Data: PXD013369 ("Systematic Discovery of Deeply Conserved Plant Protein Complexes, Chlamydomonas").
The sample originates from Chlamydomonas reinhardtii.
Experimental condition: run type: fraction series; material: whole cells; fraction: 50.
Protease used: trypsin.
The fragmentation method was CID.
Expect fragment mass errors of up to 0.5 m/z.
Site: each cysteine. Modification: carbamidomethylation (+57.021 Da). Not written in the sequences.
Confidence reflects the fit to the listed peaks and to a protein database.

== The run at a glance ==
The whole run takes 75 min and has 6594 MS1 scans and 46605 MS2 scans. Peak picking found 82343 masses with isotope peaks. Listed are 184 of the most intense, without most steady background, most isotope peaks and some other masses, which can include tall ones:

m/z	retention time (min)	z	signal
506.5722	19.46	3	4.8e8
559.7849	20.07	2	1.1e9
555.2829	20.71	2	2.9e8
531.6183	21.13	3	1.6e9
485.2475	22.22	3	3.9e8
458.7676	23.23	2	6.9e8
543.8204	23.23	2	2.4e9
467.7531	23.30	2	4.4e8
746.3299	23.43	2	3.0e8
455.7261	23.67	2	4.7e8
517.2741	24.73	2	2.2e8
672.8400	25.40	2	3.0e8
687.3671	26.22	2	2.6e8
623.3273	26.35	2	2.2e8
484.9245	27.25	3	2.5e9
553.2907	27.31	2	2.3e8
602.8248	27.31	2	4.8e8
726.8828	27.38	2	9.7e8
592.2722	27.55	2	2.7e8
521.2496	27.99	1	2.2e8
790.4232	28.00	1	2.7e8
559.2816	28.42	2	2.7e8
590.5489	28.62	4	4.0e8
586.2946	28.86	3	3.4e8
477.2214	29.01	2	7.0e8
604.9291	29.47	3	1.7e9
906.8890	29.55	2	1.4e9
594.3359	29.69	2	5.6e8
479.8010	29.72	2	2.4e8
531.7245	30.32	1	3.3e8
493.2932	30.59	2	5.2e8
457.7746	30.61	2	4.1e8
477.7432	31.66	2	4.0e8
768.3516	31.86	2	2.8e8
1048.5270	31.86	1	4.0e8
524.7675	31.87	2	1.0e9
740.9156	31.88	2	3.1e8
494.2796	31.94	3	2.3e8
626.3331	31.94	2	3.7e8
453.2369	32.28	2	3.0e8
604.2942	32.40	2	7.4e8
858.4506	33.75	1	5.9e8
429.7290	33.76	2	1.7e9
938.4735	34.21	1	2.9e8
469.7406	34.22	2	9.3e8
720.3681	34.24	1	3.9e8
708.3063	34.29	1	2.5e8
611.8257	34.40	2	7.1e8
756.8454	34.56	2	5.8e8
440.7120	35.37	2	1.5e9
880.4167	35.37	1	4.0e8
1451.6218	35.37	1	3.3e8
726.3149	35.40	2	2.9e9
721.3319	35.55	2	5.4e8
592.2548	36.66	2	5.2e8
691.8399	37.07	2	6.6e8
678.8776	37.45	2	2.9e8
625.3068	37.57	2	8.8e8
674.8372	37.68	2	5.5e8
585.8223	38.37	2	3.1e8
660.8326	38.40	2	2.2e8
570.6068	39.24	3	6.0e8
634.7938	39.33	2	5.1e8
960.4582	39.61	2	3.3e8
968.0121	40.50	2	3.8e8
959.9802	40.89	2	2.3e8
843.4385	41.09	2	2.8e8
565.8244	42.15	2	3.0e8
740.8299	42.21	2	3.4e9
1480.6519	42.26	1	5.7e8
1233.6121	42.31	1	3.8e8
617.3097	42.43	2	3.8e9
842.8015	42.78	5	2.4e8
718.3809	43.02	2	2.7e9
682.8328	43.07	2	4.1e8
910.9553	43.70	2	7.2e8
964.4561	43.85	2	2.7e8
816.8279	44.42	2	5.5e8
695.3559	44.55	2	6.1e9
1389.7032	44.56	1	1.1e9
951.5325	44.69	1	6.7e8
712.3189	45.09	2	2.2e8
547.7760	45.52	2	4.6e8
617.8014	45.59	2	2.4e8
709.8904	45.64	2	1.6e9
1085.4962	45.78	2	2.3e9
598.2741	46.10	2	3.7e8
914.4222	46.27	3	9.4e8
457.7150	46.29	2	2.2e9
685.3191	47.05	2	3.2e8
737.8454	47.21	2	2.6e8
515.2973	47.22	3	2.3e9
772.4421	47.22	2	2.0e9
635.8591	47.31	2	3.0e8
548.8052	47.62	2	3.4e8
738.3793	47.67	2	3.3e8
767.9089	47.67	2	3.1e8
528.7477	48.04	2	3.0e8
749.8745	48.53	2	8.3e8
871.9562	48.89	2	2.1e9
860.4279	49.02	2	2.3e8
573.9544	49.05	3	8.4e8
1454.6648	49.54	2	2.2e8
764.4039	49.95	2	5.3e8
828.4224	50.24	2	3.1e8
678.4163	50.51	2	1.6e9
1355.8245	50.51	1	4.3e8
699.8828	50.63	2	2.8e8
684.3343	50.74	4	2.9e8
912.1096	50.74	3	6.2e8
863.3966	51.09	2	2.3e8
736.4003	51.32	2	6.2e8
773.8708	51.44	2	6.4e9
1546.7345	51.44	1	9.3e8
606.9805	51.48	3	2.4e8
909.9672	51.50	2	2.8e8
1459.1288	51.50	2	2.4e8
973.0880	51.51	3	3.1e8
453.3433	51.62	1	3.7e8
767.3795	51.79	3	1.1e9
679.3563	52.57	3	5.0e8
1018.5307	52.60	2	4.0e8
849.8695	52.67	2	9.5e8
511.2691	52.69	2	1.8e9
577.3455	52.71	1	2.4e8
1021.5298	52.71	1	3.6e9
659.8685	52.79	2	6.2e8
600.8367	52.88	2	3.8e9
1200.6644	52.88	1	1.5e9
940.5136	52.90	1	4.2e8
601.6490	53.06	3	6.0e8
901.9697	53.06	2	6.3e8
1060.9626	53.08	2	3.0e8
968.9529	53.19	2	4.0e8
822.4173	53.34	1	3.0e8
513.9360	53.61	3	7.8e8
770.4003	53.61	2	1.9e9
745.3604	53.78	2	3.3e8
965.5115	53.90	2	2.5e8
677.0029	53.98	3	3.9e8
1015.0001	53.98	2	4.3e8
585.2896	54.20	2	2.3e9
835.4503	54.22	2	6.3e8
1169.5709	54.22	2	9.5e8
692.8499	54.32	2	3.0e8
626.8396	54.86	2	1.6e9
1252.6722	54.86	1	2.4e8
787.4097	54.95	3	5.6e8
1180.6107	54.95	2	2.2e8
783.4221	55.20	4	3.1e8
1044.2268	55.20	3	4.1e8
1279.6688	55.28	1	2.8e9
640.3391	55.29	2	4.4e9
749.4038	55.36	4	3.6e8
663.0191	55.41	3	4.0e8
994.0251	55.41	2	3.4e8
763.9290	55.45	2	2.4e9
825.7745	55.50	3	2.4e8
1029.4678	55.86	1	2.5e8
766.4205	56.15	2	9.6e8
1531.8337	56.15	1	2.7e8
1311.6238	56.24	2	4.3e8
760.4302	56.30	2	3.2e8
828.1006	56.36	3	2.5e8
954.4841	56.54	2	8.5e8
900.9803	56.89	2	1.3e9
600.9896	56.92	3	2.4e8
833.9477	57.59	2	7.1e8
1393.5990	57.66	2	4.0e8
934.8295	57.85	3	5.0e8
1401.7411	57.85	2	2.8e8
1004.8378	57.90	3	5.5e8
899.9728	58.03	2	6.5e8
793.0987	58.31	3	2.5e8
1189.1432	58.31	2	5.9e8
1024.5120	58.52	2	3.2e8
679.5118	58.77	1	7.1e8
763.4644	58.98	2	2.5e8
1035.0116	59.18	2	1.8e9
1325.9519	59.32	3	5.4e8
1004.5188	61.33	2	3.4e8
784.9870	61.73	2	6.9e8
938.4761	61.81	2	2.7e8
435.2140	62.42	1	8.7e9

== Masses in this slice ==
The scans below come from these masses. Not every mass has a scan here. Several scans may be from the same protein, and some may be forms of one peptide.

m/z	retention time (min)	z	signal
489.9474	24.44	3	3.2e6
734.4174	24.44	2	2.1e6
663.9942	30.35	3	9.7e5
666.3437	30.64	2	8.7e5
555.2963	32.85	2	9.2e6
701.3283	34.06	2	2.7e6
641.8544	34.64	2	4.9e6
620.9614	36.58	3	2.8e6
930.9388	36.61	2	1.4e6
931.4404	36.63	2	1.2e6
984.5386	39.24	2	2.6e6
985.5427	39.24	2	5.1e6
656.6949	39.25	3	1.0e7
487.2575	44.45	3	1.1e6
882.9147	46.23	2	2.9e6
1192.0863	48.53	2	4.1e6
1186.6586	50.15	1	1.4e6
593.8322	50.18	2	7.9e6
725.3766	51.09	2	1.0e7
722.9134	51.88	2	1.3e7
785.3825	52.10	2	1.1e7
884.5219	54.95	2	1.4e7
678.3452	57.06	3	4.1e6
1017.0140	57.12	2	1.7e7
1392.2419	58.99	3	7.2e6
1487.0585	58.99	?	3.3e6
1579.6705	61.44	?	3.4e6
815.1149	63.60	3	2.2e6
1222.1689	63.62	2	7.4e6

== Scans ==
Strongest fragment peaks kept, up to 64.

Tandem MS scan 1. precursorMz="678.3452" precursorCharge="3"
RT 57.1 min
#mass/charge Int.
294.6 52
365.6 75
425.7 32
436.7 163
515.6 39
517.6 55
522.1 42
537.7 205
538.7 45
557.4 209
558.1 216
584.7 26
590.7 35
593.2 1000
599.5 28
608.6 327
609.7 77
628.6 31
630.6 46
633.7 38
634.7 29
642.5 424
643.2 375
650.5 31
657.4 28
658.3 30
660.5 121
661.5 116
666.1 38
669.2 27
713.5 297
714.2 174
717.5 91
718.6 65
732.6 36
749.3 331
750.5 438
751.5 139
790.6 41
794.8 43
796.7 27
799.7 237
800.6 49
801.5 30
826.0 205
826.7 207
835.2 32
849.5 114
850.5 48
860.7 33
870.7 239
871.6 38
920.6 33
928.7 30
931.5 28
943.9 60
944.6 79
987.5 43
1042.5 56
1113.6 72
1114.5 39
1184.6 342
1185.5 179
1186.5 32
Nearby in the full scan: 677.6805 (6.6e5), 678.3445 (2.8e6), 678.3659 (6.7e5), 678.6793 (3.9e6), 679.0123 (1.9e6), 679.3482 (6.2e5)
Identified fragments:
* 537.7 = y5
* 608.6 = y6
* 750.5 = y8
* 849.5 = y9
* 920.6 = y10
* 1042.5 = b10
* 522.1 = b10(2+)
* 1113.6 = b11
* 557.4 = b11(2+)
* 1184.6 = b12
* 593.2 = b12(2+)
* 642.5 = b13(2+)
* 749.3 = b16(2+)
* 799.7 = b17(2+)
* 835.2 = b18(2+)
* 870.7 = b19(2+)
* 732.6 = y8-H2O
* 826.0 = b18-H2O(2+)
* 713.5 = b7 or b15(2+)
* 538.7 = y5 iso1
* 609.7 = y6 iso1
* 751.5 = y8 iso1
* 850.5 = y9 iso1
* 1114.5 = b11 iso1
* 1185.5 = b12 iso1
Top hit: IPNATSEDVDAAVAAATAAFK
Posterior probability: 99%
Source protein: Aldehyde dehydrogenase domain-containing protein (CHLRE_13g605650v5, A8JAX9)

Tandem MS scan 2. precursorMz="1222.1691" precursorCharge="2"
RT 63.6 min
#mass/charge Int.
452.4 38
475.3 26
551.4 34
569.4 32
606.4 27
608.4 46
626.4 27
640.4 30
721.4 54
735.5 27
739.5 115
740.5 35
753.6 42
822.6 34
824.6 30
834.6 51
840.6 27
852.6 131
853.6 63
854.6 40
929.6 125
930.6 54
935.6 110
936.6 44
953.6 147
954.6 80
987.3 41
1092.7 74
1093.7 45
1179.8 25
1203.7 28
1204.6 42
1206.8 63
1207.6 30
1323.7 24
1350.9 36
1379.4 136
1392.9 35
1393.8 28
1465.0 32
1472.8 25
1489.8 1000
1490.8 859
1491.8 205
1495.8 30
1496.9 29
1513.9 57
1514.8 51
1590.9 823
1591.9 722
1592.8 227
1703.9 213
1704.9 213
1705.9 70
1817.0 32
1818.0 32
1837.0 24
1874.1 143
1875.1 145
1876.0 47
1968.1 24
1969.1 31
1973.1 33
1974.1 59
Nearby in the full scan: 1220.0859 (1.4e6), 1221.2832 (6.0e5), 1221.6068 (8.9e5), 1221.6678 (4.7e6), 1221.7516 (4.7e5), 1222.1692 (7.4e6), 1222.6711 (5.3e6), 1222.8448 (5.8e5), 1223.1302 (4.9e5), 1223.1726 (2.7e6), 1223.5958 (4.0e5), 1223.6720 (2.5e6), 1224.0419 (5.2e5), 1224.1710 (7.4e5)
Identified fragments:
* 475.3 = y4
* 606.4 = y5
* 929.6 = y8
* 1092.7 = y9
* 1206.8 = y10
* 1392.9 = y11
* 1489.8 = y12
* 1590.9 = y13
* 1703.9 = y14
* 1817.0 = y15
* 1874.1 = y16
* 1973.1 = y17
* 987.3 = y17(2+)
* 569.4 = b6
* 626.4 = b7
* 739.5 = b8
* 852.6 = b9
* 953.6 = b10
* 1350.9 = b13
* 1513.9 = b14
* 1837.0 = b17
* 1968.1 = b18
* 1472.8 = y12-NH3
* 452.4 = b5-H2O
* 551.4 = b6-H2O
* 608.4 = b7-H2O
* 721.4 = b8-H2O
* 834.6 = b9-H2O
* 935.6 = b10-H2O
* 1495.8 = b14-H2O
* 824.6 = a9
* 740.5 = b8 iso1
* 853.6 = b9 iso1
* 930.6 = y8 iso1
* 954.6 = b10 iso1
* 1093.7 = y9 iso1
* 1207.6 = y10 iso1
* 1393.8 = y11 iso1
* 1490.8 = y12 iso1
* 1514.8 = b14 iso1
* 1591.9 = y13 iso1
* 1704.9 = y14 iso1
* 1818.0 = y15 iso1
* 1875.1 = y16 iso1
* 1969.1 = b18 iso1
Top hit: EALGVVGLITPWNYPLLMAAWK isolated at M+1
Posterior probability: 99%
Source protein: Aldehyde dehydrogenase domain-containing protein (CHLRE_13g605650v5, A8JAX9)

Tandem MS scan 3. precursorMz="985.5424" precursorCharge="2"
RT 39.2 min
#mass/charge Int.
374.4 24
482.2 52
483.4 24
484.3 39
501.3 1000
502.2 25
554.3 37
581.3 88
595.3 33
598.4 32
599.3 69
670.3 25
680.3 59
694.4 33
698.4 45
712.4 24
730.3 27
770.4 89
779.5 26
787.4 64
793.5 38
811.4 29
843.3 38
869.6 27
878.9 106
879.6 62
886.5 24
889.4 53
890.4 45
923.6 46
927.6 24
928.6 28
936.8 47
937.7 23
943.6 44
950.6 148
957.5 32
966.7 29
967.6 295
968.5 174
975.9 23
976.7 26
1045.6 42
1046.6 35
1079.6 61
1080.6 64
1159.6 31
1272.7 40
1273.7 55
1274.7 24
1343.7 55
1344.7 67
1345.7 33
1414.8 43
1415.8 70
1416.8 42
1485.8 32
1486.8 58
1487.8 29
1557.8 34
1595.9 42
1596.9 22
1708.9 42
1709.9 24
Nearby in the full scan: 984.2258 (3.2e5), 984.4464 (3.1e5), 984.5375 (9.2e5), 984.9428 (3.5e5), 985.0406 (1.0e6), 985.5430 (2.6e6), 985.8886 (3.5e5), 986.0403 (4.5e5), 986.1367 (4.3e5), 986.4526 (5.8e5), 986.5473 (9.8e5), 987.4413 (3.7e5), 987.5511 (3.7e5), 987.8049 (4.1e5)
Identified fragments:
* 374.4 = y4
* 889.4 = y9
* 1045.6 = y10
* 1273.7 = y12
* 1344.7 = y13
* 1415.8 = y14
* 1486.8 = y15
* 1557.8 = y16
* 779.5 = y16(2+)
* 878.9 = y18(2+)
* 928.6 = y19(2+)
* 483.4 = b5
* 554.3 = b6
* 811.4 = b9
* 1080.6 = b11
* 1595.9 = b16
* 1708.9 = b17
* 770.4 = y16-H2O(2+)
* 793.5 = b9-H2O
* 1159.6 = b12-H2O
* 1046.6 = y10 iso1
* 1274.7 = y12 iso1
* 1345.7 = y13 iso1
* 1416.8 = y14 iso1
* 1487.8 = y15 iso1
* 1596.9 = b16 iso1
* 1709.9 = b17 iso1
Top hit: LVAQAAAAN(+0.98)IRPASMELGGK isolated at M+1
Posterior probability: 80%
Other contenders: LVAQAAAANIRPASMELGGK isolated at M+2 - 10%
Deamidation and a 13C precursor both add about 1 Da.
Source protein: Aldehyde dehydrogenase domain-containing protein (CHLRE_13g605650v5, A8JAX9)

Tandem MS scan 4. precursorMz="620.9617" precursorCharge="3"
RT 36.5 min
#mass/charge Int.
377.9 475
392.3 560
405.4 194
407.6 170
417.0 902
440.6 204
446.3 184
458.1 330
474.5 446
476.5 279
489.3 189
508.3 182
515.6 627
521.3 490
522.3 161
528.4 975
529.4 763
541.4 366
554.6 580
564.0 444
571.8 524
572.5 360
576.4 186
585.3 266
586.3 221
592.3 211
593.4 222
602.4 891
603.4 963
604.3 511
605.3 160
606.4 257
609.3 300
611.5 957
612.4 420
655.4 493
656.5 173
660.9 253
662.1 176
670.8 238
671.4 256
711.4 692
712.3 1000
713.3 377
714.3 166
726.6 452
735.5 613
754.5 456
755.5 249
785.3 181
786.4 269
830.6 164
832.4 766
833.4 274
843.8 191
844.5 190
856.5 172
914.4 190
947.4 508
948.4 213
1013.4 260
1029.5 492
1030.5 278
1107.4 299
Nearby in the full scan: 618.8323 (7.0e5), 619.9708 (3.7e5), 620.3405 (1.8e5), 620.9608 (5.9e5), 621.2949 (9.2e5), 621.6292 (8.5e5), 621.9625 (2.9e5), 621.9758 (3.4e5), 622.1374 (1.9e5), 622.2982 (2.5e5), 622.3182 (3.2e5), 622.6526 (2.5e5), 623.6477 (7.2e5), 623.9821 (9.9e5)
Identified fragments:
* 392.3 = y3
* 521.3 = y4
* 832.4 = y7
* 947.4 = y8
* 474.5 = y8(2+)
* 1107.4 = y9
* 554.6 = y9(2+)
* 660.9 = y11(2+)
* 541.4 = b5
* 655.4 = b6
* 754.5 = b7
* 377.9 = b7(2+)
* 914.4 = b8
* 458.1 = b8(2+)
* 1029.5 = b9
* 515.6 = b9(2+)
* 564.0 = b10(2+)
* 670.8 = b12(2+)
* 735.5 = b13(2+)
* 522.3 = y4 iso1
* 656.5 = b6 iso1
* 755.5 = b7 iso1
* 833.4 = y7 iso1
* 948.4 = y8 iso1
* 1030.5 = b9 iso1
Top hit: RAEAINVCDPLTEGCR
Posterior probability: 99%
Source protein: Aldehyde dehydrogenase domain-containing protein (CHLRE_13g605650v5, A8JAX9)

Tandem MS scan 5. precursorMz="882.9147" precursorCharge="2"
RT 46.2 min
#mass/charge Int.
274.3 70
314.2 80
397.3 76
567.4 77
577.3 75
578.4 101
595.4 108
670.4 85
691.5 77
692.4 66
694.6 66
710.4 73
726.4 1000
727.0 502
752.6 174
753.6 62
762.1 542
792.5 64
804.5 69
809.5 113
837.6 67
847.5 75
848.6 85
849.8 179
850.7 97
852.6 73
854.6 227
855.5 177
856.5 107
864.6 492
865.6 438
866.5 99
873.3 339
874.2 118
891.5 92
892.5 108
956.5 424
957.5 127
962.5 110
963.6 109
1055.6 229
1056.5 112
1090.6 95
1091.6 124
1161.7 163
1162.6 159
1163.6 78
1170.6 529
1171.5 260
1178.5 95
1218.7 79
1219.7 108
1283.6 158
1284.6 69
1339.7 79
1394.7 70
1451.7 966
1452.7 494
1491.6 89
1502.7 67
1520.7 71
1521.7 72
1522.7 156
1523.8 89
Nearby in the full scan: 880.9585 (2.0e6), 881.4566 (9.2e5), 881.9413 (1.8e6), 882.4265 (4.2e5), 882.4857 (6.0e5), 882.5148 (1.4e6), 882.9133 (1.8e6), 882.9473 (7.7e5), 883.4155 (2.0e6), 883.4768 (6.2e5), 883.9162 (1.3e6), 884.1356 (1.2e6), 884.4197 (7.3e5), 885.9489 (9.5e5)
Identified fragments:
* 274.3 = y2
* 752.6 = y6
* 956.5 = y8
* 1055.6 = y9
* 1170.6 = y10
* 1283.6 = y11
* 1451.7 = y13
* 726.4 = y13(2+)
* 1522.7 = y14
* 762.1 = y14(2+)
* 314.2 = b4
* 595.4 = b7
* 710.4 = b8
* 809.5 = b9
* 1491.6 = b15
* 577.3 = b7-H2O
* 578.4 = b7-NH3
* 792.5 = b9-NH3
* 848.6 = b10-H2O
* 567.4 = a7
* 753.6 = y6 iso1
* 957.5 = y8 iso1
* 1056.5 = y9 iso1
* 1171.5 = y10 iso1
* 1284.6 = y11 iso1
* 1452.7 = y13 iso1
* 1523.8 = y14 iso1
Top hit: NGAAPAIDVGM(+15.99)SEFDVR
Posterior probability: 99%
Source protein: Aldehyde dehydrogenase domain-containing protein (CHLRE_13g605650v5, A8JAX9)

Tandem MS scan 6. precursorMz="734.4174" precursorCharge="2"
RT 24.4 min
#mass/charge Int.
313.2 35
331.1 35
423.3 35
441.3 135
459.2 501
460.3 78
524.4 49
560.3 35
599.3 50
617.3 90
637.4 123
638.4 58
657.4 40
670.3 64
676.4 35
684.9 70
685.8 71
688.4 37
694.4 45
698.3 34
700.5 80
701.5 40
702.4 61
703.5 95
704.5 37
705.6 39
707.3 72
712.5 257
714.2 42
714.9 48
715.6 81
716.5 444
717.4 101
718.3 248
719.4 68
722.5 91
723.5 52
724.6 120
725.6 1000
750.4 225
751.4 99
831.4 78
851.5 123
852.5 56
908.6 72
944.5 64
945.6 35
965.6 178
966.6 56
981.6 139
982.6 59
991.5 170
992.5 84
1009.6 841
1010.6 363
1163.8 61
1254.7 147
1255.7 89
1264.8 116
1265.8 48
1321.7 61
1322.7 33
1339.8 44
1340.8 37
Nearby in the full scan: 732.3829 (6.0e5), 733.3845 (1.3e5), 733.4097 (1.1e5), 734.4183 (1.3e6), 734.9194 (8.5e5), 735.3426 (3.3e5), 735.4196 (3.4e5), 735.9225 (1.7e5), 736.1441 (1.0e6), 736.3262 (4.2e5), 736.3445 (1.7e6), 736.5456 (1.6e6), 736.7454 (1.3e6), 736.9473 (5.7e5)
Identified fragments:
* 459.2 = y5
* 560.3 = y6
* 617.3 = y7
* 718.3 = y8
* 831.4 = y9
* 944.5 = y10
* 1254.7 = y13
* 524.4 = b5
* 637.4 = b6
* 750.4 = b7
* 851.5 = b8
* 908.6 = b9
* 1009.6 = b10
* 1163.8 = b12
* 1264.8 = b13
* 1321.7 = b14
* 441.3 = y5-H2O
* 599.3 = y7-H2O
* 991.5 = b10-H2O
* 722.5 = a7
* 981.6 = a10
* 725.6 = parent-H2O(2+)
* 460.3 = y5 iso1
* 638.4 = b6 iso1
* 719.4 = y8 iso1
* 751.4 = b7 iso1
* 852.5 = b8 iso1
* 945.6 = y10 iso1
* 1010.6 = b10 iso1
* 1255.7 = y13 iso1
* 1265.8 = b13 iso1
* 1322.7 = b14 iso1
Top hit: GRPNVLITGTPGTGK
Posterior probability: 99%
Source protein: Adenylate kinase isoenzyme 6 homolog (CHLRE_02g081550v5, A8I7Y8)

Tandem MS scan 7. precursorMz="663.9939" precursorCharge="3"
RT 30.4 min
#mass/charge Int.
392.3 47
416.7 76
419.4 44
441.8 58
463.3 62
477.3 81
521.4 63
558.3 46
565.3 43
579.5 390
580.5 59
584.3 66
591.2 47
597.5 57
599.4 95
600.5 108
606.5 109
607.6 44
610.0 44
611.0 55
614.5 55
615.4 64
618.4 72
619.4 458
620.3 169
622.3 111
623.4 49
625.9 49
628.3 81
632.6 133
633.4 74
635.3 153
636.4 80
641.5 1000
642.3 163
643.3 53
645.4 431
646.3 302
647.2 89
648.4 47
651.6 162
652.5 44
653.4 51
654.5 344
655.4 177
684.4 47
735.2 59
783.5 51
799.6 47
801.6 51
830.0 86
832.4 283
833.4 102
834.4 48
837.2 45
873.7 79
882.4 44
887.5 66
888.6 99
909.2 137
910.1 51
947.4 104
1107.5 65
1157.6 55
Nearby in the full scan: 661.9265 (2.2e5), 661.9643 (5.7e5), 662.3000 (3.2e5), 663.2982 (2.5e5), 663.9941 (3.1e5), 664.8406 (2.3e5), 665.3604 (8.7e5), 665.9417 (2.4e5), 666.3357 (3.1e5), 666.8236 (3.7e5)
Identified fragments:
* 622.3 = y5
* 832.4 = y7
* 947.4 = y8
* 1107.5 = y9
* 783.5 = b7
* 882.4 = b8
* 441.8 = b8(2+)
* 1157.6 = b10
* 579.5 = b10(2+)
* 628.3 = b11(2+)
* 684.4 = b12(2+)
* 799.6 = b14(2+)
* 641.5 = a6
* 623.4 = y5 iso1
* 833.4 = y7 iso1
Top hit: KRAEAINVCDPLTEGCR isolated at M+1
Posterior probability: 99%
Source protein: Aldehyde dehydrogenase domain-containing protein (CHLRE_13g605650v5, A8JAX9)

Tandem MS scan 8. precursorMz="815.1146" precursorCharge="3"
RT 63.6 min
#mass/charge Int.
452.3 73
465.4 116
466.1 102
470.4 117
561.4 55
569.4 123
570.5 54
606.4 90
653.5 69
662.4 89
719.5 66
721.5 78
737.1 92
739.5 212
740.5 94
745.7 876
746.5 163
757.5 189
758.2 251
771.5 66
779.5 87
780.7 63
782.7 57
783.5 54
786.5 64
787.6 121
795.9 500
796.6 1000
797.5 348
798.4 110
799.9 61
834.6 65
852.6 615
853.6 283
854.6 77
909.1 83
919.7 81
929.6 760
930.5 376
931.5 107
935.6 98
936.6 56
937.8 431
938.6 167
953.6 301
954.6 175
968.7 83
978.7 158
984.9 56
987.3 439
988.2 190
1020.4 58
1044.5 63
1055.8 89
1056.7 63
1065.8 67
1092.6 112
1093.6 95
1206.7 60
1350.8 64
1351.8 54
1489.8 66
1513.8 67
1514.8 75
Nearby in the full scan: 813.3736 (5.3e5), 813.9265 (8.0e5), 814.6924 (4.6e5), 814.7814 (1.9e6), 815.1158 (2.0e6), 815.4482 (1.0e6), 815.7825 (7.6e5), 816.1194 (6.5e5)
Identified fragments:
* 606.4 = y5
* 719.5 = y6
* 929.6 = y8
* 465.4 = y8(2+)
* 1092.6 = y9
* 1206.7 = y10
* 1489.8 = y12
* 745.7 = y12(2+)
* 795.9 = y13(2+)
* 909.1 = y15(2+)
* 937.8 = y16(2+)
* 987.3 = y17(2+)
* 470.4 = b5
* 569.4 = b6
* 739.5 = b8
* 953.6 = b10
* 1350.8 = b13
* 1513.8 = b14
* 757.5 = b14(2+)
* 984.9 = b18(2+)
* 1020.4 = b19(2+)
* 1055.8 = b20(2+)
* 452.3 = b5-H2O
* 721.5 = b8-H2O
* 834.6 = b9-H2O
* 935.6 = b10-H2O
* 852.6 = b9 or y14(2+)
* 570.5 = b6 iso1
* 740.5 = b8 iso1
* 930.5 = y8 iso1
* 936.6 = b10-H2O iso1
* 954.6 = b10 iso1
* 1093.6 = y9 iso1
* 1351.8 = b13 iso1
* 1514.8 = b14 iso1
Top hit: EALGVVGLITPWNYPLLMAAWK isolated at M+1
Posterior probability: 99%
Source protein: Aldehyde dehydrogenase domain-containing protein (CHLRE_13g605650v5, A8JAX9)

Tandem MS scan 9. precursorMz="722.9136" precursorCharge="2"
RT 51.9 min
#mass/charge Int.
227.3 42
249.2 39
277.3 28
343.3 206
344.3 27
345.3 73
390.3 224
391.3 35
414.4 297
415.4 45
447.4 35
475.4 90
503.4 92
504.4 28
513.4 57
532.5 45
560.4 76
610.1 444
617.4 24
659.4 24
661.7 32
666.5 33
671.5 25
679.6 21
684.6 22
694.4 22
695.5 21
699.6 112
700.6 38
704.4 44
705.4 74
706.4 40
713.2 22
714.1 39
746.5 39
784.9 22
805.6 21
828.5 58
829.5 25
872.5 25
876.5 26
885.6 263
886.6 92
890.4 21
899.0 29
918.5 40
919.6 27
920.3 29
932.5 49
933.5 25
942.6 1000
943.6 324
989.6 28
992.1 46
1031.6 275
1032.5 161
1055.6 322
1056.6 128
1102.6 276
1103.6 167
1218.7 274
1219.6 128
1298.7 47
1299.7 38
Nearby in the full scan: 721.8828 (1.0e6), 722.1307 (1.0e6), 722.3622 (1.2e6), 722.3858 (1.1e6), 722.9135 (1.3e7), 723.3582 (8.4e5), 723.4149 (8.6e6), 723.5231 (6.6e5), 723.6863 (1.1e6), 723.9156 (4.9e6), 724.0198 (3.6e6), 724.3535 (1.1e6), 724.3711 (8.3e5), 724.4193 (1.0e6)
Identified fragments:
* 343.3 = y3
* 414.4 = y4
* 513.4 = y5
* 699.6 = y6
* 828.5 = y7
* 885.6 = y8
* 942.6 = y9
* 1055.6 = y10
* 1218.7 = y11
* 610.1 = y11(2+)
* 666.5 = y12(2+)
* 227.3 = b2
* 390.3 = b3
* 503.4 = b4
* 560.4 = b5
* 617.4 = b6
* 746.5 = b7
* 932.5 = b8
* 1031.6 = b9
* 1102.6 = b10
* 1298.7 = b12
* 475.4 = a4
* 532.5 = a5
* 714.1 = parent-H2O(2+)
* 391.3 = b3 iso1
* 415.4 = y4 iso1
* 504.4 = b4 iso1
* 700.6 = y6 iso1
* 829.5 = y7 iso1
* 886.6 = y8 iso1
* 933.5 = b8 iso1
* 943.6 = y9 iso1
* 1032.5 = b9 iso1
* 1056.6 = y10 iso1
* 1103.6 = b10 iso1
* 1219.6 = y11 iso1
* 1299.7 = b12 iso1
Top hit: LLYIGGEWVAPVK
Posterior probability: 99%
Source protein: Aldehyde dehydrogenase domain-containing protein (CHLRE_13g605650v5, A8JAX9)

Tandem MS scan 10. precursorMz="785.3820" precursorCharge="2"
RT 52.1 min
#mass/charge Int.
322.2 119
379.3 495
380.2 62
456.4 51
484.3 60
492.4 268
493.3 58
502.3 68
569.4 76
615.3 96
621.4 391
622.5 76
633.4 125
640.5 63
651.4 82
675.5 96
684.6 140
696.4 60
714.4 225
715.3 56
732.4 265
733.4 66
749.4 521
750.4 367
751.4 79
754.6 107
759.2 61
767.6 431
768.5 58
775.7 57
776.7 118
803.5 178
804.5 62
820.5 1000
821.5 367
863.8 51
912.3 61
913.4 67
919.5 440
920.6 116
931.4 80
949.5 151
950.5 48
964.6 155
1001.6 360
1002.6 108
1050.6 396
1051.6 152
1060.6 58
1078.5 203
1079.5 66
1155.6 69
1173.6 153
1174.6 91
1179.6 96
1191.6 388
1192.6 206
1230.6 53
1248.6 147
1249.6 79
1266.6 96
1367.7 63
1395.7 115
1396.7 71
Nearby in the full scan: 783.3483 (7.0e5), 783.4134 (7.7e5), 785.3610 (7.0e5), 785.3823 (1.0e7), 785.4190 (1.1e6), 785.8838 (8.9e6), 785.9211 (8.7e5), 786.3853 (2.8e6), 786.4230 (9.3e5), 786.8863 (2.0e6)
Identified fragments:
* 322.2 = y2
* 379.3 = y3
* 492.4 = y4
* 621.4 = y5
* 749.4 = y6
* 820.5 = y7
* 919.5 = y8
* 1050.6 = y9
* 1179.6 = y10
* 1266.6 = y11
* 684.6 = y12(2+)
* 651.4 = b6
* 949.5 = b9
* 1078.5 = b10
* 1191.6 = b11
* 1248.6 = b12
* 1395.7 = b13
* 675.5 = y12-H2O(2+)
* 502.3 = b5-H2O
* 633.4 = b6-H2O
* 931.4 = b9-H2O
* 1060.6 = b10-H2O
* 1173.6 = b11-H2O
* 1230.6 = b12-H2O
* 732.4 = b7-H2O or y6-NH3
* 803.5 = b8-H2O or y7-NH3
* 776.7 = parent-H2O(2+)
* 380.2 = y3 iso1
* 493.3 = y4 iso1
* 622.5 = y5 iso1
* 920.6 = y8 iso1
* 950.5 = b9 iso1
* 1051.6 = y9 iso1
* 1079.5 = b10 iso1
* 1192.6 = b11 iso1
* 1396.7 = b13 iso1
Top hit: TTTSEMVAQELGFR
Posterior probability: 99%
Source protein: Adenylate kinase isoenzyme 6 homolog (CHLRE_02g081550v5, A8I7Y8)

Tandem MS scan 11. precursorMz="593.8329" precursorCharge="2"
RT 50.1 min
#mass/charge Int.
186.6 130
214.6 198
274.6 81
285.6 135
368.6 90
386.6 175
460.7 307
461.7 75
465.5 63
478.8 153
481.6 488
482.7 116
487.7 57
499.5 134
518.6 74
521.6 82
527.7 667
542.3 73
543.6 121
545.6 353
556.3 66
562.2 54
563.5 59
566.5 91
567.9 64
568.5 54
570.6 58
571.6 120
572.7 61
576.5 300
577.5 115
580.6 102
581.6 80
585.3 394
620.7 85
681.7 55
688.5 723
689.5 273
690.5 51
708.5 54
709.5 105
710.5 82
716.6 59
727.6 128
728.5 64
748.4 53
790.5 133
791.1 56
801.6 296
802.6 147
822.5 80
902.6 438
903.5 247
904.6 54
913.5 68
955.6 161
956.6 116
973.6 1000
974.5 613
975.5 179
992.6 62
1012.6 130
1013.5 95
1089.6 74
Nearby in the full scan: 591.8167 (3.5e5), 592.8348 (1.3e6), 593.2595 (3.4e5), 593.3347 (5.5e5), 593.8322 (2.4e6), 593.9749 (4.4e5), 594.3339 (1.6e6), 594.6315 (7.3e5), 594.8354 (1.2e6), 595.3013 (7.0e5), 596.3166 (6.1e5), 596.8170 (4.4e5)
Identified fragments:
* 460.7 = y3
* 688.5 = y5
* 801.6 = y6
* 902.6 = y7
* 973.6 = y8
* 487.7 = y8(2+)
* 386.6 = b4
* 499.5 = b5
* 727.6 = b7
* 913.5 = b8
* 1012.6 = b9
* 955.6 = y8-H2O
* 580.6 = b6-H2O
* 709.5 = b7-H2O
* 570.6 = a6
* 585.3 = parent-H2O(2+)
* 461.7 = y3 iso1
* 689.5 = y5 iso1
* 728.5 = b7 iso1
* 802.6 = y6 iso1
* 903.5 = y7 iso1
* 956.6 = y8-H2O iso1
* 974.5 = y8 iso1
* 1013.5 = b9 iso1
Top hit: NVATIVEWVR
Posterior probability: 99%
Source protein: Adenylate kinase isoenzyme 6 homolog (CHLRE_02g081550v5, A8I7Y8)

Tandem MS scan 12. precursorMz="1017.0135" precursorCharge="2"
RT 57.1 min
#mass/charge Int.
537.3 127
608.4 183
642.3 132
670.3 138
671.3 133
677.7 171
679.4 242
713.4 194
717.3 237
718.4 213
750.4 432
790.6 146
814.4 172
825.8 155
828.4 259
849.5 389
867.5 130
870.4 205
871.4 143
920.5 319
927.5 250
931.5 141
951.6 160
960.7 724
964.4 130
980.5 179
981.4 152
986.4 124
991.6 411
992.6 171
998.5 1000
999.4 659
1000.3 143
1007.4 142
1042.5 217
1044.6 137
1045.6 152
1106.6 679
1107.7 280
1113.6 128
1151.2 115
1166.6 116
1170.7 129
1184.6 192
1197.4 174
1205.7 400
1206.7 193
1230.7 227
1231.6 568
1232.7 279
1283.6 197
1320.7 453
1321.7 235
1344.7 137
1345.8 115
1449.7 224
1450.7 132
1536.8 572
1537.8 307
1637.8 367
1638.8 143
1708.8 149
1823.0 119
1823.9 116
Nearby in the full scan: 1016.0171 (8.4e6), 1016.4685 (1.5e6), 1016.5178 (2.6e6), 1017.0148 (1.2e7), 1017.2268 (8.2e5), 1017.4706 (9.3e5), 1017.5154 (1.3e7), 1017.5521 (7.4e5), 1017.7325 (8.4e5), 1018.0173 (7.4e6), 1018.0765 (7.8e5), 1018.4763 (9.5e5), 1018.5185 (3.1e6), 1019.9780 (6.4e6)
The same neutral mass as scan 1, in a different charge state and at about the same time. Recurring here: scan 1's b10, b11, b12, y5, y6, y8, y9 and y10.
Identified fragments:
* 537.3 = y5
* 608.4 = y6
* 679.4 = y7
* 750.4 = y8
* 849.5 = y9
* 920.5 = y10
* 991.6 = y11
* 1106.6 = y12
* 1205.7 = y13
* 1320.7 = y14
* 1449.7 = y15
* 1536.8 = y16
* 1637.8 = y17
* 1708.8 = y18
* 1823.0 = y19
* 960.7 = y20(2+)
* 713.4 = b7
* 828.4 = b8
* 927.5 = b9
* 1042.5 = b10
* 1113.6 = b11
* 1184.6 = b12
* 1283.6 = b13
* 951.6 = y20-H2O(2+)
* 1166.6 = b12-H2O
* 992.6 = y11 iso1
* 1107.7 = y12 iso1
* 1206.7 = y13 iso1
* 1321.7 = y14 iso1
* 1450.7 = y15 iso1
* 1537.8 = y16 iso1
* 1638.8 = y17 iso1
* 1823.9 = y19 iso1
Top hit: IPNATSEDVDAAVAAATAAFK
Posterior probability: 99%
Source protein: Aldehyde dehydrogenase domain-containing protein (CHLRE_13g605650v5, A8JAX9)

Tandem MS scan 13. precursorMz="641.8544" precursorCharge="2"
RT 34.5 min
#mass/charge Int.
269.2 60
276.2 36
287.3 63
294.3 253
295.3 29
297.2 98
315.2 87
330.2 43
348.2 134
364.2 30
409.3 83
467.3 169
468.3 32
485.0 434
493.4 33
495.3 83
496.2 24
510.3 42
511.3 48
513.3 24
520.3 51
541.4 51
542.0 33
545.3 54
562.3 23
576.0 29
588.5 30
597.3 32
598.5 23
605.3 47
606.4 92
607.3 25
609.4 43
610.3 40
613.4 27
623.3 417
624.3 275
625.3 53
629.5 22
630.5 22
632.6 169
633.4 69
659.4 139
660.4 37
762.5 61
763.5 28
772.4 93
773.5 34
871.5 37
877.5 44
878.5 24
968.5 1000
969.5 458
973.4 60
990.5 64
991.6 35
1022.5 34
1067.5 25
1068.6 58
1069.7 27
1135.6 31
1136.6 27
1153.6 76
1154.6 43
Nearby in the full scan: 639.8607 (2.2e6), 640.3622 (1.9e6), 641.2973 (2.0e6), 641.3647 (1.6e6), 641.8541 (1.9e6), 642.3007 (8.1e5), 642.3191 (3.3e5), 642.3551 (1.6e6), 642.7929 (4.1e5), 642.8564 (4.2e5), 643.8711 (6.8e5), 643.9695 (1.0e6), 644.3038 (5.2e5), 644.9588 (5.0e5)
Identified fragments:
* 276.2 = y2
* 545.3 = y5
* 659.4 = y6
* 330.2 = y6(2+)
* 772.4 = y7
* 871.5 = y8
* 968.5 = y9
* 485.0 = y9(2+)
* 541.4 = y10(2+)
* 613.4 = y12(2+)
* 315.2 = b4
* 511.3 = b6
* 1136.6 = b12
* 297.2 = b4-H2O
* 493.4 = b6-H2O
* 606.4 = b7-H2O
* 990.5 = b11-NH3
* 287.3 = a4
* 607.3 = b7-H2O iso1
* 660.4 = y6 iso1
* 773.5 = y7 iso1
* 969.5 = y9 iso1
* 991.6 = b11-NH3 iso1
Top hit: GGSLPVINPATEK
Posterior probability: 99%
Source protein: Aldehyde dehydrogenase domain-containing protein (CHLRE_13g605650v5, A8JAX9)

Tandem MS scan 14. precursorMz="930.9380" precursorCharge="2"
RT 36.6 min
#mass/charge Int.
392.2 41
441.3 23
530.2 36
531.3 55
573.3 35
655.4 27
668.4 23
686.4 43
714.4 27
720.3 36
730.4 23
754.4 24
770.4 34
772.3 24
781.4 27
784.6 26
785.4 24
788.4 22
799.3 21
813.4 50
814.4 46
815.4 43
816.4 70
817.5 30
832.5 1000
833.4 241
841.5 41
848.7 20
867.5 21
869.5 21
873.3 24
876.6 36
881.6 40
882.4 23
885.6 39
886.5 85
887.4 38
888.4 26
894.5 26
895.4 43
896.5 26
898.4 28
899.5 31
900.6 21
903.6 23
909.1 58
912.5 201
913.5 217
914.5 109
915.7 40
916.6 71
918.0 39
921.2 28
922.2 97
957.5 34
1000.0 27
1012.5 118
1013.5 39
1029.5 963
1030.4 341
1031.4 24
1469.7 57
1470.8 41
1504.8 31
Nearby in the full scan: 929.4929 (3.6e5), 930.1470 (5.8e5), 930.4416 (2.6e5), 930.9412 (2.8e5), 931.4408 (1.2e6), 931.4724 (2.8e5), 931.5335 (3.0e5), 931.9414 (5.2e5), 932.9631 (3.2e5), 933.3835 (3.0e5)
Same neutral mass as scan 4, in a different charge state and at about the same time. Recurring here: that scan's b6, b7, b8, b9, y3 and y7.
Identified fragments:
* 392.2 = y3
* 832.5 = y7
* 1504.8 = y13
* 655.4 = b6
* 754.4 = b7
* 914.5 = b8
* 1029.5 = b9
* 1469.7 = b13
* 1012.5 = b9-NH3
* 886.5 = a8
* 922.2 = parent-H2O(2+)
* 833.4 = y7 iso1
* 915.7 = b8 iso1
* 1013.5 = b9-NH3 iso1
* 1030.4 = b9 iso1
* 1470.8 = b13 iso1
Top hit: RAEAINVCDPLTEGCR
Posterior probability: 90%
Source protein: Aldehyde dehydrogenase domain-containing protein (CHLRE_13g605650v5, A8JAX9)

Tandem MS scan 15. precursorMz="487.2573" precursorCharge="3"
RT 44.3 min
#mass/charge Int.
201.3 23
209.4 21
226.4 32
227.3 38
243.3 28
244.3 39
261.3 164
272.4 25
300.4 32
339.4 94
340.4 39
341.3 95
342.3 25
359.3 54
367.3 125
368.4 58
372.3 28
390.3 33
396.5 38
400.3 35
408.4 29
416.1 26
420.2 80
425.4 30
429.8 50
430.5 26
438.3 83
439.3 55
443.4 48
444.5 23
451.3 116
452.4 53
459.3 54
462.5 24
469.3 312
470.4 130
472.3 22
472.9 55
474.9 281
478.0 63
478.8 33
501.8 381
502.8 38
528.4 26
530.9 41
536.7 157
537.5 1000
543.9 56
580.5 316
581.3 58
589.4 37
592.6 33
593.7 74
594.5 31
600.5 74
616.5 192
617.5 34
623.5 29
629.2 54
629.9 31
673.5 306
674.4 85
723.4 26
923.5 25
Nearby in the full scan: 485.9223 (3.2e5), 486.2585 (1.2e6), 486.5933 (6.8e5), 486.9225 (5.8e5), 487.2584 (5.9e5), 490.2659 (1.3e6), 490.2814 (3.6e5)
Identified fragments:
* 537.5 = y4
* 723.4 = y5
* 923.5 = y7
* 530.9 = y8(2+)
* 580.5 = y9(2+)
* 673.5 = y10(2+)
Top hit: IWVHAEWINYK isolated at M+1
Posterior probability: 95%
Source protein: Uncharacterized protein (CHLRE_02g092950v5, A8I9G3)

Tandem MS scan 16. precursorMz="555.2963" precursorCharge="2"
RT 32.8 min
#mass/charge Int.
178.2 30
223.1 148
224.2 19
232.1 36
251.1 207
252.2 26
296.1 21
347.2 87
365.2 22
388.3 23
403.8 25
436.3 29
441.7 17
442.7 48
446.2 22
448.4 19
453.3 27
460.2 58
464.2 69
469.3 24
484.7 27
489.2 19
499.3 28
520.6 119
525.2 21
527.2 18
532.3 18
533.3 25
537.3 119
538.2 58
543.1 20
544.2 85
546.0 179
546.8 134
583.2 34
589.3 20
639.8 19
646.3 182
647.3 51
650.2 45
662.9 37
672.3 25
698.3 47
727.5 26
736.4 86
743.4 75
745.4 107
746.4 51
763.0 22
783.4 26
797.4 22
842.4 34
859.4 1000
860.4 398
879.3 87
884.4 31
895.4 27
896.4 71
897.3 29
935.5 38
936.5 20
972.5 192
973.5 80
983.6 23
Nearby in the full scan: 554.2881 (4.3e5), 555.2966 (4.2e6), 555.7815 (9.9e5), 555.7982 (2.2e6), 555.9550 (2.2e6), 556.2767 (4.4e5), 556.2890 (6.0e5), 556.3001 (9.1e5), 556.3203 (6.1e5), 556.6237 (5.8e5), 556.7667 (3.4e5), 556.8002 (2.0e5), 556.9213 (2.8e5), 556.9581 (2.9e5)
Identified fragments:
* 460.2 = y3
* 646.3 = y5
* 745.4 = y6
* 859.4 = y7
* 972.5 = y8
* 251.1 = b2
* 365.2 = b3
* 464.2 = b4
* 650.2 = b6
* 935.5 = b8
* 842.4 = y7-NH3
* 347.2 = b3-H2O
* 446.2 = b4-H2O
* 223.1 = a2
* 436.3 = a4
* 546.0 = parent-H2O(2+)
* 647.3 = y5 iso1
* 746.4 = y6 iso1
* 860.4 = y7 iso1
* 936.5 = b8 iso1
* 973.5 = y8 iso1
Top hit: HINVGEWVR
Posterior probability: 99%
Source protein: Adenylate kinase isoenzyme 6 homolog (CHLRE_02g081550v5, A8I7Y8)

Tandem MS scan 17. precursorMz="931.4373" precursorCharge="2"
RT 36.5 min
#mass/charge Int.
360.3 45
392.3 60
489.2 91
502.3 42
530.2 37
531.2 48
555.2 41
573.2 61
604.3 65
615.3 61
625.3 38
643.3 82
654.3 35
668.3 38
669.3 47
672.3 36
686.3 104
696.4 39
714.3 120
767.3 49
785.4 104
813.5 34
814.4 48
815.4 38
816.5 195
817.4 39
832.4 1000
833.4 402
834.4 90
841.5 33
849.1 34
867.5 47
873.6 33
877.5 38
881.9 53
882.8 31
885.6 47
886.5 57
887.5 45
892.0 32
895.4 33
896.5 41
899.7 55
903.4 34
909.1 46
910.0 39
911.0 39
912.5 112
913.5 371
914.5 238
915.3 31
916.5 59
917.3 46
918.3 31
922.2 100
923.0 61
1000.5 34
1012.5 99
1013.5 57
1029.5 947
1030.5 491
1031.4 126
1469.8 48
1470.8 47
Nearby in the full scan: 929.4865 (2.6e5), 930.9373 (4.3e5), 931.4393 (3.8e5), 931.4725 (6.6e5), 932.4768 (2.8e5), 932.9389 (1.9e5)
Identified fragments:
* 392.3 = y3
* 832.4 = y7
* 1029.5 = b9
* 1469.8 = b13
* 814.4 = y7-H2O
* 896.5 = b8-H2O
* 1012.5 = b9-NH3
* 886.5 = a8
* 922.2 = parent-H2O(2+)
* 833.4 = y7 iso1
* 1013.5 = b9-NH3 iso1
* 1030.5 = b9 iso1
* 1470.8 = b13 iso1
Top hit: RAEAINVCDPLTEGCR isolated at M+1
Posterior probability: 35%
Source protein: Aldehyde dehydrogenase domain-containing protein (CHLRE_13g605650v5, A8JAX9), if the peptide is right

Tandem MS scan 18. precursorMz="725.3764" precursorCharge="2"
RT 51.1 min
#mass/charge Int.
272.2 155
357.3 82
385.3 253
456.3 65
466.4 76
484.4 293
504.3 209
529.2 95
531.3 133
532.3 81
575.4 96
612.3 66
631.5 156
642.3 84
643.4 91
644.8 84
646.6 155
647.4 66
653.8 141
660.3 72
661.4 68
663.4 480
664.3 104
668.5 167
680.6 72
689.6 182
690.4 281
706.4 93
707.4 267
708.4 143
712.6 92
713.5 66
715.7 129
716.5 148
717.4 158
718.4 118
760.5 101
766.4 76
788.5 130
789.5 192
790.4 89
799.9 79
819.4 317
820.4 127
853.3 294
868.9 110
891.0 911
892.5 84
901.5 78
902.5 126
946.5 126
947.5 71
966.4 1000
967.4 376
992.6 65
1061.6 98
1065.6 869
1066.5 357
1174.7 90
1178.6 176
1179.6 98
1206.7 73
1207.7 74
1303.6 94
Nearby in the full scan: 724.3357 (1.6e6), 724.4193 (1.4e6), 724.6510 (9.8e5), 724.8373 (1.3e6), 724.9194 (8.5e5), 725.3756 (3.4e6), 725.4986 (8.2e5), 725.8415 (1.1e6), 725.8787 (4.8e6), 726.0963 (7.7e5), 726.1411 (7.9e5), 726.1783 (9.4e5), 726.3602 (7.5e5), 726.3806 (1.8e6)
Identified fragments:
* 504.3 = y4
* 575.4 = y5
* 690.4 = y6
* 819.4 = y7
* 966.4 = y8
* 1065.6 = y9
* 1178.6 = y10
* 646.6 = y11(2+)
* 272.2 = b3
* 385.3 = b4
* 484.4 = b5
* 631.5 = b6
* 760.5 = b7
* 946.5 = b9
* 1061.6 = b10
* 1174.7 = b11
* 1303.6 = b12
* 466.4 = b5-H2O
* 357.3 = a4
* 456.3 = a5
* 716.5 = parent-H2O(2+)
* 820.4 = y7 iso1
* 947.5 = b9 iso1
* 967.4 = y8 iso1
* 1066.5 = y9 iso1
* 1179.6 = y10 iso1
Top hit: SALIVFEDADIEK
Posterior probability: 99%
Source protein: Aldehyde dehydrogenase domain-containing protein (CHLRE_13g605650v5, A8JAX9)

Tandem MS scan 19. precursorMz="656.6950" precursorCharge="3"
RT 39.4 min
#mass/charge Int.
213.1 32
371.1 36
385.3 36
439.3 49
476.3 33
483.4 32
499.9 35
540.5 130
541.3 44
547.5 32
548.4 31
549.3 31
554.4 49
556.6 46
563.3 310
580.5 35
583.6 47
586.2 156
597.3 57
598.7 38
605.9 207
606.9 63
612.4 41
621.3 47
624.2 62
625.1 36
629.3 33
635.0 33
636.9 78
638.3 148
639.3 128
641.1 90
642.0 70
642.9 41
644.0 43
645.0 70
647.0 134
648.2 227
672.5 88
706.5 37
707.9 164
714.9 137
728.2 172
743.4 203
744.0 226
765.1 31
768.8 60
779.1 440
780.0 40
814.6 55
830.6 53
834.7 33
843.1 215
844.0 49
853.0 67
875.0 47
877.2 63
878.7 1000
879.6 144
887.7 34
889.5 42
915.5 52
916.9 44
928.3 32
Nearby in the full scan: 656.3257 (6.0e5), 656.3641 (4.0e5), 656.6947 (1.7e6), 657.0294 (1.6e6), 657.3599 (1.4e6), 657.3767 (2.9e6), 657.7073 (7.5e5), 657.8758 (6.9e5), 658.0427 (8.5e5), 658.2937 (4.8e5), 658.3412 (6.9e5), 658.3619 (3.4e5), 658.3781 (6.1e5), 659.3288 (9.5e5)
Identified fragments:
* 889.5 = y9
* 636.9 = y12(2+)
* 672.5 = y13(2+)
* 707.9 = y14(2+)
* 743.4 = y15(2+)
* 779.1 = y16(2+)
* 843.1 = y17(2+)
* 878.7 = y18(2+)
* 586.2 = y18(3+)
* 213.1 = b2
* 483.4 = b5
* 554.4 = b6
* 540.5 = b11(2+)
Top hit: LVAQAAAANIRPASMELGGK
Posterior probability: 99%
Source protein: Aldehyde dehydrogenase domain-containing protein (CHLRE_13g605650v5, A8JAX9)

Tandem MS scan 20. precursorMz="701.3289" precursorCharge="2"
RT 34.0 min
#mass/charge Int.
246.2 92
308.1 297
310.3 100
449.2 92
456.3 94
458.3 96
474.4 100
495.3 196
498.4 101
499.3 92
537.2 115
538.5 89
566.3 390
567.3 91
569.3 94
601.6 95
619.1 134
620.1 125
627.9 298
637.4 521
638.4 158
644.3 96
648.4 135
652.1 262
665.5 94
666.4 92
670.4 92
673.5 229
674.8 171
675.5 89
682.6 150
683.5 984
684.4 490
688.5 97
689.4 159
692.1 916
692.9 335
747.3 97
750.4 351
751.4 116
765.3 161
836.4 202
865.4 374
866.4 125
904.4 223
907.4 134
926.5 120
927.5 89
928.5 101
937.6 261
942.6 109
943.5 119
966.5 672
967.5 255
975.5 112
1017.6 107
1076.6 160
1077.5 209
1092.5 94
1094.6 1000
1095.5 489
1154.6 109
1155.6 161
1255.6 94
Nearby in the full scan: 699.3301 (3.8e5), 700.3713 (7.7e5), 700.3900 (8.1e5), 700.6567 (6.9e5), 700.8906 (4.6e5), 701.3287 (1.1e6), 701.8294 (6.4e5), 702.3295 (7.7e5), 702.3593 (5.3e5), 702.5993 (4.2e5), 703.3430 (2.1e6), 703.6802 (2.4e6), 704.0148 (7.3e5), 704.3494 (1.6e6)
Identified fragments:
* 310.3 = y2
* 495.3 = y4
* 566.3 = y5
* 637.4 = y6
* 750.4 = y7
* 865.4 = y8
* 966.5 = y9
* 1094.6 = y10
* 627.9 = y11(2+)
* 308.1 = b2
* 537.2 = b4
* 652.1 = b5
* 765.3 = b6
* 836.4 = b7
* 907.4 = b8
* 1092.5 = b10
* 1255.6 = b11
* 1076.6 = y10-H2O
* 1077.5 = y10-NH3
* 747.3 = b6-H2O
* 692.1 = parent-H2O(2+)
* 567.3 = y5 iso1
* 638.4 = y6 iso1
* 751.4 = y7 iso1
* 866.4 = y8 iso1
* 967.5 = y9 iso1
* 1095.5 = y10 iso1
Top hit: FCQTDLAANAYK
Posterior probability: 99%
Source protein: Uncharacterized protein (CHLRE_02g092950v5, A8I9G3)

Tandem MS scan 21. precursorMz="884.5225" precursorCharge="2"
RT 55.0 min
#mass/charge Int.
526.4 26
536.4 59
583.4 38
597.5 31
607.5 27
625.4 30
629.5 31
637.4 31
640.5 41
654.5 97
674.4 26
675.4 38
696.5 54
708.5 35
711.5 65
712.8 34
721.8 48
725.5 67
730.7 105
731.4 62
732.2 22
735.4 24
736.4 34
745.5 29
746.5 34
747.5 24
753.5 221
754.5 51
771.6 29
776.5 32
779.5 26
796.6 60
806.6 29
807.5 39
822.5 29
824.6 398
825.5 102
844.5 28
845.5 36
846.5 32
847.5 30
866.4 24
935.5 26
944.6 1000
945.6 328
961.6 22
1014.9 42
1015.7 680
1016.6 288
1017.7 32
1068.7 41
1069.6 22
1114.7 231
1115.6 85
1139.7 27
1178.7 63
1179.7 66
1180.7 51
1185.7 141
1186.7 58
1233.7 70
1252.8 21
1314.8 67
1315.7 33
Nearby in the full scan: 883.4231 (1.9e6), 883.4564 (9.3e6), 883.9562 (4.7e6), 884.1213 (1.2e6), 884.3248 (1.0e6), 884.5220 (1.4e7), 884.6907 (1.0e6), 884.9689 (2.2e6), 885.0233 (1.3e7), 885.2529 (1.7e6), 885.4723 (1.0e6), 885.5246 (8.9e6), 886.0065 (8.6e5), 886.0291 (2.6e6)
Identified fragments:
* 629.5 = y5
* 776.5 = y6
* 847.5 = y7
* 944.6 = y8
* 1015.7 = y9
* 1114.7 = y10
* 1185.7 = y11
* 1314.8 = y12
* 583.4 = b5
* 654.5 = b6
* 753.5 = b7
* 824.6 = b8
* 1139.7 = b11
* 1252.8 = b12
* 637.4 = b6-NH3
* 735.4 = b7-H2O
* 736.4 = b7-NH3
* 806.6 = b8-H2O
* 807.5 = b8-NH3
* 725.5 = a7
* 754.5 = b7 iso1
* 825.5 = b8 iso1
* 945.6 = y8 iso1
* 1016.6 = y9 iso1
* 1115.6 = y10 iso1
* 1186.7 = y11 iso1
* 1315.7 = y12 iso1
Top hit: LLVQEAVAPAFLQQLK
Posterior probability: 99%
Source protein: Aldehyde dehydrogenase domain-containing protein (CHLRE_13g605650v5, A8JAX9)

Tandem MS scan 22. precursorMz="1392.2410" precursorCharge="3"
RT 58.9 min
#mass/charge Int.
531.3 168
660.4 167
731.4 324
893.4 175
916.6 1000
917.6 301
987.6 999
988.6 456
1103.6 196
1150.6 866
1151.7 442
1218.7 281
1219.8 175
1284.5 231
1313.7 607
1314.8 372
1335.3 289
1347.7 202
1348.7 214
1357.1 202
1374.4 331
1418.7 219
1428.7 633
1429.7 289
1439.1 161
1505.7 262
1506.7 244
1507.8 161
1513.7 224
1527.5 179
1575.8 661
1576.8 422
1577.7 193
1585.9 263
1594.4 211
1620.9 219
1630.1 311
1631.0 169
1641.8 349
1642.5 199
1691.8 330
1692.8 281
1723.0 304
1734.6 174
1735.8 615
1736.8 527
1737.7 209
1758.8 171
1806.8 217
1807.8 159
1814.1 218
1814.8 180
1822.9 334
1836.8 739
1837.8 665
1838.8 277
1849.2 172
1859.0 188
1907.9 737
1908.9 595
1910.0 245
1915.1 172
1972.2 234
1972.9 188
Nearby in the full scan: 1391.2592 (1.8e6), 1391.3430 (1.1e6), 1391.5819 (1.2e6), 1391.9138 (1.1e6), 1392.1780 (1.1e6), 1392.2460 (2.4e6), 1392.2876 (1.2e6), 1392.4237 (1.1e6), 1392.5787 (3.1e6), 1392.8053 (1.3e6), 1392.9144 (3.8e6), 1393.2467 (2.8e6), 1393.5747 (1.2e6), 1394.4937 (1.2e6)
Identified fragments:
* 531.3 = y5
* 660.4 = y6
* 731.4 = y7
* 916.6 = y9
* 987.6 = y10
* 1150.6 = y11
* 1313.7 = y12
* 1428.7 = y13
* 1575.8 = y14
* 1735.8 = y15
* 1836.8 = y16
* 1907.9 = y17
* 1335.3 = y23(2+)
* 1814.1 = y32(2+)
* 893.4 = b8
* 1103.6 = b10
* 1218.7 = b11
* 1347.7 = b12
* 1418.7 = b13
* 1505.7 = b14
* 1691.8 = b15
* 1806.8 = b16
* 1594.4 = b27(2+)
* 1630.1 = b28(2+)
* 1972.2 = b35(2+)
* 1620.9 = b28-H2O(2+)
* 917.6 = y9 iso1
* 988.6 = y10 iso1
* 1151.7 = y11 iso1
* 1219.8 = b11 iso1
* 1314.8 = y12 iso1
* 1348.7 = b12 iso1
* 1429.7 = y13 iso1
* 1506.7 = b14 iso1
* 1576.8 = y14 iso1
* 1692.8 = b15 iso1
* 1736.8 = y15 iso1
* 1807.8 = b16 iso1
* 1837.8 = y16 iso1
* 1908.9 = y17 iso1
Top hit: AETMDCGKPIDEASWDMDDVATCFDYYAGQAEALDGR isolated at M+1
Posterior probability: 65%
Source protein: Aldehyde dehydrogenase domain-containing protein (CHLRE_13g605650v5, A8JAX9), if the peptide is right

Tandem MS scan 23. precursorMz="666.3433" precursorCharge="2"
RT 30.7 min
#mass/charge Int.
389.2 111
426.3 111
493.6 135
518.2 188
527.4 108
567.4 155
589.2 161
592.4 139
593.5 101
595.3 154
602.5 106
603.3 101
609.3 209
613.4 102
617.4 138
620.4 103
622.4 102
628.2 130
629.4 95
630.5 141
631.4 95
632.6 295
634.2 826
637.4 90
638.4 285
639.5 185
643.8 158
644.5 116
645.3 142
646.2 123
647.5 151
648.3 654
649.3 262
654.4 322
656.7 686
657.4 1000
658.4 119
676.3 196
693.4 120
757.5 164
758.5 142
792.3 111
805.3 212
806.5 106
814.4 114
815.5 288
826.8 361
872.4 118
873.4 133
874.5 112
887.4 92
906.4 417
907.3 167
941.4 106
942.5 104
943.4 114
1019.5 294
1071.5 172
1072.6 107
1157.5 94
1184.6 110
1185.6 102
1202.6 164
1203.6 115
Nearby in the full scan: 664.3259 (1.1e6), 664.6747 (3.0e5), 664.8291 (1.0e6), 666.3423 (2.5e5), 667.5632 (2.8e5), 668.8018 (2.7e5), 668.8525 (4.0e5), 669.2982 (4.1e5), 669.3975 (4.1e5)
Identified fragments:
* 389.2 = y3
* 518.2 = y4
* 589.2 = y5
* 676.3 = y6
* 805.3 = y7
* 906.4 = y8
* 1019.5 = y9
* 595.3 = y11(2+)
* 426.3 = b5
* 527.4 = b6
* 814.4 = b9
* 943.4 = b10
* 1157.5 = b12
* 638.4 = b7-H2O
* 657.4 = parent-H2O(2+)
* 806.5 = y7 iso1
* 907.3 = y8 iso1
Top hit: AAAVLTESAEDVR
Posterior probability: 99%
Source protein: Uncharacterized protein (CHLRE_14g611950v5, A0A2K3CXA5)

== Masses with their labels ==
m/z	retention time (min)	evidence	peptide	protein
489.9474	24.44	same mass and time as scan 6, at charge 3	GRPNVLITGTPGTGK	Adenylate kinase isoenzyme 6 homolog (A8I7Y8)
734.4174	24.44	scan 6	GRPNVLITGTPGTGK	Adenylate kinase isoenzyme 6 homolog (A8I7Y8)
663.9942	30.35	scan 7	KRAEAINVCDPLTEGCR isolated at M+1	Aldehyde dehydrogenase domain-containing protein (A8JAX9)
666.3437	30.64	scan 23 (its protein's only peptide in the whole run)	AAAVLTESAEDVR	Uncharacterized protein (A0A2K3CXA5) (rests on one peptide)
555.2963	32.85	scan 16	HINVGEWVR	Adenylate kinase isoenzyme 6 homolog (A8I7Y8)
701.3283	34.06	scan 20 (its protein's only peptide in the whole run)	FCQTDLAANAYK	Uncharacterized protein (A8I9G3) (rests on one peptide)
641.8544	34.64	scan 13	GGSLPVINPATEK	Aldehyde dehydrogenase domain-containing protein (A8JAX9)
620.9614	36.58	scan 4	RAEAINVCDPLTEGCR	Aldehyde dehydrogenase domain-containing protein (A8JAX9)
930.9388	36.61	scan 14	RAEAINVCDPLTEGCR	Aldehyde dehydrogenase domain-containing protein (A8JAX9)
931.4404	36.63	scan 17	RAEAINVCDPLTEGCR isolated at M+1 (only a guess)	Aldehyde dehydrogenase domain-containing protein (A8JAX9), if the peptide is right
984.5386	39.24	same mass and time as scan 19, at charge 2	LVAQAAAANIRPASMELGGK	Aldehyde dehydrogenase domain-containing protein (A8JAX9)
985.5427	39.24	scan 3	LVAQAAAAN(+0.98)IRPASMELGGK isolated at M+1 (uncertain)	Aldehyde dehydrogenase domain-containing protein (A8JAX9)
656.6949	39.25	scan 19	LVAQAAAANIRPASMELGGK	Aldehyde dehydrogenase domain-containing protein (A8JAX9)
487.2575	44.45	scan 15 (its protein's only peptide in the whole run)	IWVHAEWINYK isolated at M+1	Uncharacterized protein (A8I9G3) (rests on one peptide)
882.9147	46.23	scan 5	NGAAPAIDVGM(+15.99)SEFDVR	Aldehyde dehydrogenase domain-containing protein (A8JAX9)
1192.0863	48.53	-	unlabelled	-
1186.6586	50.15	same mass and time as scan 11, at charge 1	NVATIVEWVR	Adenylate kinase isoenzyme 6 homolog (A8I7Y8)
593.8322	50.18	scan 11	NVATIVEWVR	Adenylate kinase isoenzyme 6 homolog (A8I7Y8)
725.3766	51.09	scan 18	SALIVFEDADIEK	Aldehyde dehydrogenase domain-containing protein (A8JAX9)
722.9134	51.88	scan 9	LLYIGGEWVAPVK	Aldehyde dehydrogenase domain-containing protein (A8JAX9)
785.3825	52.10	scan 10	TTTSEMVAQELGFR	Adenylate kinase isoenzyme 6 homolog (A8I7Y8)
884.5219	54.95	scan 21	LLVQEAVAPAFLQQLK	Aldehyde dehydrogenase domain-containing protein (A8JAX9)
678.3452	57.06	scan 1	IPNATSEDVDAAVAAATAAFK	Aldehyde dehydrogenase domain-containing protein (A8JAX9)
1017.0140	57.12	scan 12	IPNATSEDVDAAVAAATAAFK	Aldehyde dehydrogenase domain-containing protein (A8JAX9)
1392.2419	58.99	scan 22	AETMDCGKPIDEASWDMDDVATCFDYYAGQAEALDGR isolated at M+1 (uncertain)	Aldehyde dehydrogenase domain-containing protein (A8JAX9), if the peptide is right
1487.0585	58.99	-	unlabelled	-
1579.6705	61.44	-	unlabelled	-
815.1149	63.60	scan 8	EALGVVGLITPWNYPLLMAAWK isolated at M+1	Aldehyde dehydrogenase domain-containing protein (A8JAX9)
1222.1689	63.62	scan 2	EALGVVGLITPWNYPLLMAAWK isolated at M+1	Aldehyde dehydrogenase domain-containing protein (A8JAX9)

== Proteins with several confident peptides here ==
- Scans 1, 2, 3, 4, 5, 7, 8, 9, 12, 13, 14, 18, 19 and 21: 10 peptides of Aldehyde dehydrogenase domain-containing protein (CHLRE_13g605650v5, A8JAX9). These scans cover residues 9-34, 39-59, 129-145, 149-170, 244-276 and 299-331 of its 504 residues. Scans 17 and 22 may belong here too.
- Scans 6, 10, 11 and 16: 4 peptides of Adenylate kinase isoenzyme 6 homolog (CHLRE_02g081550v5, A8I7Y8). These scans cover residues 8-45 and 161-170 of its 182 residues.
- Scans 15 and 20: 2 peptides of Uncharacterized protein (CHLRE_02g092950v5, A8I9G3). These scans cover residues 111-121 and 218-229 of its 441 residues.